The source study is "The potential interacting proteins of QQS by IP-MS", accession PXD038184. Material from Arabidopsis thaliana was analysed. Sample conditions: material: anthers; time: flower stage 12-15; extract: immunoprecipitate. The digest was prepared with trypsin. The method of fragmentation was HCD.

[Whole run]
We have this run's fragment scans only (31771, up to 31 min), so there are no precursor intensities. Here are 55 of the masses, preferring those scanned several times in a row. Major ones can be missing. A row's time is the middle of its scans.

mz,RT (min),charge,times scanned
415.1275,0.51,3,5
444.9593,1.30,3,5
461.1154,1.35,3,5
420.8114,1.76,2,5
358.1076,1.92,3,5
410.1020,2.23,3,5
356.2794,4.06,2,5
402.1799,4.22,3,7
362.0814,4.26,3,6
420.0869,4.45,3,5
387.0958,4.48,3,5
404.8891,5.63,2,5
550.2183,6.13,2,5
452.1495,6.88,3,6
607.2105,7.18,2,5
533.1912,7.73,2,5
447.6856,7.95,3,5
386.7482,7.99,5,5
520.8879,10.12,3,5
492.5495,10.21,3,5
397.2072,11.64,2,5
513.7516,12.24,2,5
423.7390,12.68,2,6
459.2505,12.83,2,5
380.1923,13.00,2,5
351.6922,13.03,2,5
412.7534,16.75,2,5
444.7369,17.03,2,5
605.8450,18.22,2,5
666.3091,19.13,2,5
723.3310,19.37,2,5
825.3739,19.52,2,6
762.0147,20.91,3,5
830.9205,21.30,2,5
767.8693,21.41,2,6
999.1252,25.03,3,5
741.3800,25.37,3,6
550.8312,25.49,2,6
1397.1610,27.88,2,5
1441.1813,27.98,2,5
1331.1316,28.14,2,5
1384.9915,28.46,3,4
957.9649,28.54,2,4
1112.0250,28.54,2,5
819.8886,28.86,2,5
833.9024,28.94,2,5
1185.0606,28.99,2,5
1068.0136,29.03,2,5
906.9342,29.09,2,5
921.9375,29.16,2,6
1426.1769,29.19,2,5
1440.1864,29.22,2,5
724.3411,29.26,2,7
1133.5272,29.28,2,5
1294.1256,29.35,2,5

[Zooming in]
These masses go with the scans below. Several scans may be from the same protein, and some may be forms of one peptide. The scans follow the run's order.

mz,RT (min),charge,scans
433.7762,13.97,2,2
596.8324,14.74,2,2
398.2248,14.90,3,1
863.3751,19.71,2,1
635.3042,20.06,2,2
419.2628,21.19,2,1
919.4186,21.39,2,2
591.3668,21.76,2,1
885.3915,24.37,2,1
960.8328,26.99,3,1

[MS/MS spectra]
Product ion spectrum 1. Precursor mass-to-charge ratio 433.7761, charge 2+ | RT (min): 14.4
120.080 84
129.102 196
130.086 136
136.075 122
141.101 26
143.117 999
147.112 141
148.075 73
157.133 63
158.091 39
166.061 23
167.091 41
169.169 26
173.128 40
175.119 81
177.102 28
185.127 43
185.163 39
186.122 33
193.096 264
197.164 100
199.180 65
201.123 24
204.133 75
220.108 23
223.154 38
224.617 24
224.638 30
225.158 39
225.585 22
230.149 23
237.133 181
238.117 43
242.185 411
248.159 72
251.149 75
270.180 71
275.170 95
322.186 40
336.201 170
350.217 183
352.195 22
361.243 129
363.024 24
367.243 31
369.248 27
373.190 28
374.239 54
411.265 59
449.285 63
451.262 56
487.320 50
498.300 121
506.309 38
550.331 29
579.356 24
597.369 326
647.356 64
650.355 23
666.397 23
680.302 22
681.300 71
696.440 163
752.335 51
Rank 1: [+57.0215]-LVVHITK
Certainty: 85%
Competing matches: anything else (15%)
Protein: Ribulose bisphosphate carboxylase/oxygenase activase, chloroplastic (RCA, P10896)
Fragment matches: 129.102 -> y1-H2O+, 130.086 -> y1-NH3+, 143.117 -> a1+, 147.112 -> y1+, 223.154 -> HI-CO internal, 230.149 -> y2-H2O+, 237.133 -> VH internal, 242.185 -> a2+, 248.159 -> y2+, 251.149 -> HI internal, 270.180 -> b2+, 336.201 -> VVH internal, 350.217 -> VHI internal, 352.195 -> HIT internal, 361.243 -> y3+, 369.248 -> b3+, 449.285 -> VVHI internal, 451.262 -> VHIT internal, 498.300 -> y4+, 506.309 -> b4+, 579.356 -> y5-H2O+, 597.369 -> y5+, 696.440 -> y6+

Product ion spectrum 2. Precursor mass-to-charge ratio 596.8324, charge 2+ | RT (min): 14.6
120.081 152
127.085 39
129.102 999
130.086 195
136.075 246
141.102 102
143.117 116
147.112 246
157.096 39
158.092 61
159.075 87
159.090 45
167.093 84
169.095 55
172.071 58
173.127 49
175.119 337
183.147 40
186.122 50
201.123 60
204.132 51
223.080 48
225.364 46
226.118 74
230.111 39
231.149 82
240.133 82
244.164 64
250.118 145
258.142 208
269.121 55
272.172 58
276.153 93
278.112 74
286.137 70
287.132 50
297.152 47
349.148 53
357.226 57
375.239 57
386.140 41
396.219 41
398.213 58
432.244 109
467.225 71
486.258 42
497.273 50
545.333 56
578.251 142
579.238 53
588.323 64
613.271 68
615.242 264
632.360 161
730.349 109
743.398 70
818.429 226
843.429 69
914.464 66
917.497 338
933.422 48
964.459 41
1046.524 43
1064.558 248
Rank 1: KFVE[+57.0215]SLGVEK
Certainty: 90%
Protein: Ribulose bisphosphate carboxylase/oxygenase activase, chloroplastic (RCA, P10896)
Fragment matches: 120.081 -> imm F, 129.102 -> y1-H2O+, 130.086 -> y1-NH3+, 147.112 -> y1+, 258.142 -> y2-H2O+, 276.153 -> y2+, 286.137 -> GVE internal, 357.226 -> b3-H2O+, 375.239 -> b3+, 432.244 -> y4+, 545.333 -> y5+, 588.323 -> precursor-NH3++, 632.360 -> y6+, 743.398 -> b6-H2O+, 818.429 -> b7+, 917.497 -> b8+, 1064.558 -> y9+

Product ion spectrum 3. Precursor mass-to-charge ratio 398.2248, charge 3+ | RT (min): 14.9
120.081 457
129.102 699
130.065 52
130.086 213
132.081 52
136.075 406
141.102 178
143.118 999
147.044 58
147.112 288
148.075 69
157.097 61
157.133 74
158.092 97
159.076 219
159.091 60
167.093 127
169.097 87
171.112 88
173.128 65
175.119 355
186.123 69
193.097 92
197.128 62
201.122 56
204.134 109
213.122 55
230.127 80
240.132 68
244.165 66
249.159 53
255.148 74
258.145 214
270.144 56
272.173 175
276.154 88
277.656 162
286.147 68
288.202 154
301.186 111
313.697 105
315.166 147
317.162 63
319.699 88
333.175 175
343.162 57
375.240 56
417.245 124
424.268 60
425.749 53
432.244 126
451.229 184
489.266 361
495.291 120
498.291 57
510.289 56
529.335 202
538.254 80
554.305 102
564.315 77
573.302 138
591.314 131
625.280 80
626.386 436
Rank 1: KFVESLGVE[+57.0215]K
Certainty: 75%
Competing matches: anything else (25%)
Protein: Ribulose bisphosphate carboxylase/oxygenase activase, chloroplastic (RCA, P10896), if the peptide is right
Fragment matches: 120.081 -> imm F, 129.102 -> y1-H2O+, 130.086 -> y1-NH3+, 147.112 -> y1+, 167.093 -> y2++, 240.132 -> SLG-H2O internal, 258.145 -> SLG internal, 315.166 -> y2-H2O+, 333.175 -> y2+, 343.162 -> GVE[+57.0215] internal, 375.240 -> b3+, 432.244 -> y3+, 489.266 -> y4+, 573.302 -> b5-H2O+, 591.314 -> b5+

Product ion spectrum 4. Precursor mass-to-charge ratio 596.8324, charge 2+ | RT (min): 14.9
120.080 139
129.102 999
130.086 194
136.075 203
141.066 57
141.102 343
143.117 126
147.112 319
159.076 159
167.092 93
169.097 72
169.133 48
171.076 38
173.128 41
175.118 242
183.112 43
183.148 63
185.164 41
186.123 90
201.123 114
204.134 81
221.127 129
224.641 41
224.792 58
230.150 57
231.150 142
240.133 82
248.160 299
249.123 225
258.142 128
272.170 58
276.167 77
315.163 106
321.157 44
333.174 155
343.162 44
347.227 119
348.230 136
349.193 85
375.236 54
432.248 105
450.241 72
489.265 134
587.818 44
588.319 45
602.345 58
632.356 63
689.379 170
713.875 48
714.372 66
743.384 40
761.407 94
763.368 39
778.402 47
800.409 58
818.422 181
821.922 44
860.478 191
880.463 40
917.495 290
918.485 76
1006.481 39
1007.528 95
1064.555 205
Same precursor as scan 2 and at about the same time. A modification may sit on another residue here, which would move the fragments between the two sites. Recurring here: that scan's b3+, y1+ and y9+.
Rank 1: KFVESLGVE[+57.0215]K
Certainty: 75%
Competing matches: anything else (25%)
Protein: Ribulose bisphosphate carboxylase/oxygenase activase, chloroplastic (RCA, P10896), if the peptide is right
Fragment matches: 120.080 -> imm F, 129.102 -> y1-H2O+, 130.086 -> y1-NH3+, 147.112 -> y1+, 240.133 -> SLG-H2O internal, 258.142 -> SLG internal, 276.167 -> b2+, 315.163 -> y2-H2O+, 333.174 -> y2+, 343.162 -> GVE[+57.0215] internal, 375.236 -> b3+, 432.248 -> y3+, 450.241 -> y8-H2O++, 489.265 -> y4+, 587.818 -> precursor-H2O++, 588.319 -> precursor-NH3++, 602.345 -> y5+, 689.379 -> y6+, 761.407 -> b7+, 800.409 -> y7-H2O+, 818.422 -> y7+, 860.478 -> b8+, 917.495 -> y8+, 1064.555 -> y9+

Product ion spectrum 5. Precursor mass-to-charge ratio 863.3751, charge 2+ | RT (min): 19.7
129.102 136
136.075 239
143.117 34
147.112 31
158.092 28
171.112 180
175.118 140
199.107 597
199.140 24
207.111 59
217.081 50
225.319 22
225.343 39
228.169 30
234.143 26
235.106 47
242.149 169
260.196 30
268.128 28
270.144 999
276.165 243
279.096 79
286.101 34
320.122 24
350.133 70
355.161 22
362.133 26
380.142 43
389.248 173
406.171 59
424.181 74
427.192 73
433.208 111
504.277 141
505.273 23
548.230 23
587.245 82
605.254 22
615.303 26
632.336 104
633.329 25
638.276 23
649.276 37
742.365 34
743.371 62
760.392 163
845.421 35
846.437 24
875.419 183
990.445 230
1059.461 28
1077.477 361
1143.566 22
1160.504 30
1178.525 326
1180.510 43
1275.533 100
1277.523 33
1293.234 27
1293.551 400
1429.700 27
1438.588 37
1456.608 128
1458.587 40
Rank 1: [+27.9949]-GLAYDTSDDQQDITR
Certainty: 85%
Competing matches: anything else (15%)
Protein: Ribulose bisphosphate carboxylase/oxygenase activase, chloroplastic (RCA, P10896)
Fragment matches: 136.075 -> imm Y, 158.092 -> y1-NH3+, 171.112 -> a2+, 175.118 -> y1+, 199.107 -> b2+, 207.111 -> AY-CO internal, 217.081 -> DT internal, 235.106 -> AY internal, 242.149 -> a3+, 270.144 -> b3+, 276.165 -> y2+, 279.096 -> YD internal, 350.133 -> AYD internal, 362.133 -> YDT-H2O internal, 380.142 -> YDT internal, 389.248 -> y3+, 433.208 -> b4+, 504.277 -> y4+, 548.230 -> b5+, 615.303 -> y5-NH3+, 632.336 -> y5+, 638.276 -> y11-H2O++, 649.276 -> b6+, 743.371 -> y6-NH3+, 760.392 -> y6+, 875.419 -> y7+, 990.445 -> y8+, 1059.461 -> y9-H2O+, 1077.477 -> y9+, 1160.504 -> y10-H2O+, 1178.525 -> y10+, 1275.533 -> y11-H2O+, 1293.551 -> y11+, 1456.608 -> y12+

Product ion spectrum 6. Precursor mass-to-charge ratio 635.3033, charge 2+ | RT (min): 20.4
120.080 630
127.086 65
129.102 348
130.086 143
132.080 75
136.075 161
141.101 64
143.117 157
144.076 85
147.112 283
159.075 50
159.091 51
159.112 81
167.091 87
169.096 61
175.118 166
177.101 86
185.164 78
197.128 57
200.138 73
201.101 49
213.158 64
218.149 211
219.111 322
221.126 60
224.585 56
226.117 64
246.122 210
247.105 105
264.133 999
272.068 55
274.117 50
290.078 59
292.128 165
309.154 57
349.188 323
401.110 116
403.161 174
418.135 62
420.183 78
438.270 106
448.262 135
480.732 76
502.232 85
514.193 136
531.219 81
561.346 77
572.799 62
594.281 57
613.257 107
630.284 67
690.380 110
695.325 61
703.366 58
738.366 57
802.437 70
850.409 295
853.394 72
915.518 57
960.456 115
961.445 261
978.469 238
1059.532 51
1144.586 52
Rank 1: [+57.0215]-SFQC[+57.0215]ELVMAK
Certainty: 60%
Competing matches: anything else (40%)
Protein: Ribulose bisphosphate carboxylase/oxygenase activase, chloroplastic (RCA, P10896), if the peptide is right
Fragment matches: 120.080 -> imm F, 129.102 -> y1-H2O+, 130.086 -> y1-NH3+, 147.112 -> y1+, 185.164 -> LV-CO internal, 200.138 -> y2-H2O+, 213.158 -> LV internal, 218.149 -> y2+, 264.133 -> a2+, 272.068 -> C[+57.0215]E-H2O internal, 274.117 -> b2-H2O+, 290.078 -> C[+57.0215]E internal, 292.128 -> b2+, 349.188 -> y3+, 403.161 -> b3-NH3+, 418.135 -> QC[+57.0215]E internal, 420.183 -> b3+, 480.732 -> y8-H2O++, 502.232 -> C[+57.0215]ELV internal, 531.219 -> QC[+57.0215]EL internal, 690.380 -> y6+, 850.409 -> y7+, 960.456 -> y8-H2O+, 961.445 -> y8-NH3+, 978.469 -> y8+

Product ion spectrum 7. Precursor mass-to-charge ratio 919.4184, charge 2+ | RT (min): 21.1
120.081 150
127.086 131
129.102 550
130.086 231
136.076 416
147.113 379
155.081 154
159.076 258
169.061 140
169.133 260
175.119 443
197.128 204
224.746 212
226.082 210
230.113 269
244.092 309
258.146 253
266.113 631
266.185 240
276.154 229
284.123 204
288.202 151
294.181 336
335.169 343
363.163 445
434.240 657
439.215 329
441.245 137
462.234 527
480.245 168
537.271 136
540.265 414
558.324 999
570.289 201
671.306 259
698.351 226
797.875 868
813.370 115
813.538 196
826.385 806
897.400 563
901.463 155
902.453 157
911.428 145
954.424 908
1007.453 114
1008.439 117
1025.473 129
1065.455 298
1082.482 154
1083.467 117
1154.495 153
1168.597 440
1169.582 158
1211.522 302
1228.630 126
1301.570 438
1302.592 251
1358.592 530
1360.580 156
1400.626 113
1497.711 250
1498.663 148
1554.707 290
Rank 1: EGPPVFE[+57.0215]QPEMTYEK
Certainty: 60%
Competing matches: EGPPVFEQPE[+57.0215]MTYEK (5%); anything else (35%)
These differ only in where the modification sits.
Protein: Ribulose bisphosphate carboxylase/oxygenase activase, chloroplastic (RCA, P10896), if the peptide is right
Fragment matches for the first candidate: 120.081 -> imm F, 127.086 -> GP-CO internal, 129.102 -> y1-H2O+, 130.086 -> y1-NH3+, 136.076 -> imm Y, 147.113 -> y1+, 155.081 -> GP internal, 159.076 -> a2+, 169.061 -> b2-H2O+, 169.133 -> PV-CO internal, 197.128 -> PV internal, 258.146 -> y2-H2O+, 266.113 -> b3-H2O+, 276.154 -> y2+, 284.123 -> b3+, 294.181 -> PPV internal, 363.163 -> b4-H2O+, 439.215 -> y3+, 441.245 -> PPVF internal, 462.234 -> b5-H2O+, 480.245 -> b5+, 540.265 -> y4+, 671.306 -> y5+, 813.370 -> b7+, 826.385 -> y13++, 897.400 -> y7+, 1007.453 -> y8-H2O+, 1008.439 -> y8-NH3+, 1211.522 -> y9+, 1358.592 -> y10+, 1554.707 -> y12+

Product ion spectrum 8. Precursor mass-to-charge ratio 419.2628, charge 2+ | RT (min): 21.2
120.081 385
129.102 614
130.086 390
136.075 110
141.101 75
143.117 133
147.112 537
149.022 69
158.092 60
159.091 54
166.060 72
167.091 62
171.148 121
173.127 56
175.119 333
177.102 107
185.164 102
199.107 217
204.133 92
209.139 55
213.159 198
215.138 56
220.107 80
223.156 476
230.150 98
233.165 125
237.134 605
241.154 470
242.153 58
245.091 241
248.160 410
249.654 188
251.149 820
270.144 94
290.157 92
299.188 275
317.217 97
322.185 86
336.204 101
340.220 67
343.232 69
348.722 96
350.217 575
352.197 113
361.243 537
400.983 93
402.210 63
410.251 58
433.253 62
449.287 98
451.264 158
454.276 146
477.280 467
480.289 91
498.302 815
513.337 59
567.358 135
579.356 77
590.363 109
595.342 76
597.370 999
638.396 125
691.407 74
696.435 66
Against scan 1, the neutral mass is about 29.03 Da lighter. Recurring here: that scan's y1+, y2+, y3+, y4+, y5+ and y6+. Shifted by that mass: that scan's b2+ to 241.154, b3+ to 340.220, b4+ to 477.280.
Rank 1: [+27.9949]-LVVHITK
Certainty: 90%
Protein: Ribulose bisphosphate carboxylase/oxygenase activase, chloroplastic (RCA, P10896)
Fragment matches: 129.102 -> y1-H2O+, 130.086 -> y1-NH3+, 147.112 -> y1+, 209.139 -> VH-CO internal, 213.159 -> a2+, 215.138 -> IT internal, 223.156 -> HI-CO internal, 230.150 -> y2-H2O+, 237.134 -> VH internal, 241.154 -> b2+, 248.160 -> y2+, 249.654 -> y4++, 251.149 -> HI internal, 299.188 -> y5++, 336.204 -> VVH internal, 340.220 -> b3+, 343.232 -> y3-H2O+, 348.722 -> y6++, 350.217 -> VHI internal, 352.197 -> HIT internal, 361.243 -> y3+, 449.287 -> a4+, 451.264 -> VHIT internal, 477.280 -> b4+, 480.289 -> y4-H2O+, 498.302 -> y4+, 579.356 -> y5-H2O+, 590.363 -> b5+, 597.370 -> y5+, 691.407 -> b6+, 696.435 -> y6+

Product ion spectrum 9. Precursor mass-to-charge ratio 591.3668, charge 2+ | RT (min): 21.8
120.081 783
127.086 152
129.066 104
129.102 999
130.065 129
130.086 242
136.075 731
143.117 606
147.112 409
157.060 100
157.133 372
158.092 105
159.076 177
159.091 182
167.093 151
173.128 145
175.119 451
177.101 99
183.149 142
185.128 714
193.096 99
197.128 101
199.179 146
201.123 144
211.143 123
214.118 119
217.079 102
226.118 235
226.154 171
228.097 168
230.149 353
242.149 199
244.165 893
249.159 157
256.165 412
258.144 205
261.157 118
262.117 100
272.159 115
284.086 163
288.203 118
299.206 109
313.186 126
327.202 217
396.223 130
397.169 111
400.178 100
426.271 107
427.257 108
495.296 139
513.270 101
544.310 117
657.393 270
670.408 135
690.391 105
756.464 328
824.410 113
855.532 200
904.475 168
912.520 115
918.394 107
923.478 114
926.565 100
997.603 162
Rank 1: LAAAVVINSVPK
Certainty: 99%
Protein: Very-long-chain aldehyde decarbonylase CER1 (CER1, F4HVY0)
Fragment matches: 129.102 -> y1-H2O+, 130.086 -> y1-NH3+, 147.112 -> y1+, 157.133 -> a2+, 185.128 -> b2+, 214.118 -> AAA internal, 226.154 -> y2-H2O+, 242.149 -> AAV internal, 244.165 -> y2+, 256.165 -> b3+, 299.206 -> a4+, 313.186 -> AAAV internal, 327.202 -> b4+, 426.271 -> b5+, 544.310 -> y5+, 657.393 -> y6+, 756.464 -> y7+, 855.532 -> y8+, 926.565 -> y9+, 997.603 -> y10+

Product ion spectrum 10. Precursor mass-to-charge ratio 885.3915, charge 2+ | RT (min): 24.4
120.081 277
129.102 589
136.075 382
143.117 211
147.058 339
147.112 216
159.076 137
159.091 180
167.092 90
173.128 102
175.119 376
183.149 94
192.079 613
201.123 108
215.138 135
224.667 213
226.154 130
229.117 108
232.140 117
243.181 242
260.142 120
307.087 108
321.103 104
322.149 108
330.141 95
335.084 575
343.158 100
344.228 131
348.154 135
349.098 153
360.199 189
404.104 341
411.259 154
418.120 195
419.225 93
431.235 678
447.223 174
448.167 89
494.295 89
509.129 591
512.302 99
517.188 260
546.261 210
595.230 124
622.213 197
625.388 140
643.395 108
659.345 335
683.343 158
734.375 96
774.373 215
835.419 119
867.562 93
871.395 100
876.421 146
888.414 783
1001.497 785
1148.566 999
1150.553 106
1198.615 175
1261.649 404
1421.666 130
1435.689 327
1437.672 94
Rank 1: [+57.0215]-MC[+57.0215]C[+57.0215]LFINDLDAGAGR
Certainty: 85%
Competing matches: anything else (15%)
Protein: Ribulose bisphosphate carboxylase/oxygenase activase, chloroplastic (RCA, P10896)
Fragment matches: 120.081 -> imm F, 175.119 -> y1+, 201.123 -> DL-CO internal, 229.117 -> DL internal, 232.140 -> y2+, 321.103 -> a2+, 343.158 -> IND internal, 349.098 -> b2+, 360.199 -> y4+, 431.235 -> y5+, 509.129 -> b3+, 546.261 -> y6+, 622.213 -> b4+, 659.345 -> y7+, 774.373 -> y8+, 871.395 -> y9-NH3+, 888.414 -> y9+, 1001.497 -> y10+, 1148.566 -> y11+, 1261.649 -> y12+

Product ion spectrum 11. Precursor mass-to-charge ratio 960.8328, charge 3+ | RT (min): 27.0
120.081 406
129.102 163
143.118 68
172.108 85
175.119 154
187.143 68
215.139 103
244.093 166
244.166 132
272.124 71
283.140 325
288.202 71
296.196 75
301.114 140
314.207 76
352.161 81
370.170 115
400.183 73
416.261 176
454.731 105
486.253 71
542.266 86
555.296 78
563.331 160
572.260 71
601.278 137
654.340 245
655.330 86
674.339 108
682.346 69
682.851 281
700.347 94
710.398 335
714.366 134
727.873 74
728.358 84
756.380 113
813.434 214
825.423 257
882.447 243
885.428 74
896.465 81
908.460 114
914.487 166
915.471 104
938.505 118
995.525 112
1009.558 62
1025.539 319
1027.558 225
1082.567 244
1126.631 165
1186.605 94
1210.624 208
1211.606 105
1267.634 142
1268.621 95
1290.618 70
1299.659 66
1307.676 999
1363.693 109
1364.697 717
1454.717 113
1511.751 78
Rank 1: IKDEDIVTLVDQFPGQSID[+57.0215]FFGALR
Certainty: 45%
Competing matches: IKDEDIVTLVD[+57.0215]QFPGQSIDFFGALR (20%); anything else (35%)
These differ only in where the modification sits.
Protein: Ribulose bisphosphate carboxylase/oxygenase activase, chloroplastic (RCA, P10896), if the peptide is right
Fragment matches for the first candidate: 120.081 -> imm F, 175.119 -> y1+, 187.143 -> TL-CO internal, 215.139 -> TL internal, 244.093 -> DQ internal, 283.140 -> PGQ internal, 288.202 -> y2+, 296.196 -> IVT-H2O internal, 314.207 -> IVT internal, 370.170 -> PGQS internal, 416.261 -> y4+, 486.253 -> b4+, 563.331 -> y5+, 601.278 -> b5+, 674.339 -> y12-NH3++, 682.851 -> y12++, 710.398 -> y6+, 714.366 -> b6+, 756.380 -> y13++, 813.434 -> b7+, 882.447 -> y7+, 896.465 -> b8-H2O+, 914.487 -> b8+, 995.525 -> y8+, 1009.558 -> b9-H2O+, 1025.539 -> y18-H2O++, 1027.558 -> b9+, 1082.567 -> y9+, 1126.631 -> b10+, 1210.624 -> y10+, 1267.634 -> y11+, 1364.697 -> y12+, 1511.751 -> y13+

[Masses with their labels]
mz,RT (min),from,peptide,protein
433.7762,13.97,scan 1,[+57.0215]-LVVHITK,RCA
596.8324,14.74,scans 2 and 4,KFVE[+57.0215]SLGVEK,RCA
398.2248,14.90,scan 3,KFVESLGVE[+57.0215]K (uncertain),"RCA, if the peptide is right"
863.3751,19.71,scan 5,[+27.9949]-GLAYDTSDDQQDITR,RCA
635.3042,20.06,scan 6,[+57.0215]-SFQC[+57.0215]ELVMAK (uncertain),"RCA, if the peptide is right"
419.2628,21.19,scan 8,[+27.9949]-LVVHITK,RCA
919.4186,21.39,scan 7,EGPPVFE[+57.0215]QPEMTYEK (uncertain),"RCA, if the peptide is right"
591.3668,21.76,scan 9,LAAAVVINSVPK,CER1
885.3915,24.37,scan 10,[+57.0215]-MC[+57.0215]C[+57.0215]LFINDLDAGAGR,RCA
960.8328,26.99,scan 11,IKDEDIVTLVDQFPGQSID[+57.0215]FFGALR (only a guess),"RCA, if the peptide is right"

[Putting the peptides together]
- Scans 1, 2, 5, 8 and 10: 4 peptides of Ribulose bisphosphate carboxylase/oxygenase activase, chloroplastic (RCA, P10896). These scans cover residues 73-87, 141-147, 222-236 and 359-368 of its 474 residues. Scans 3, 4, 6, 7 and 11 may belong here too.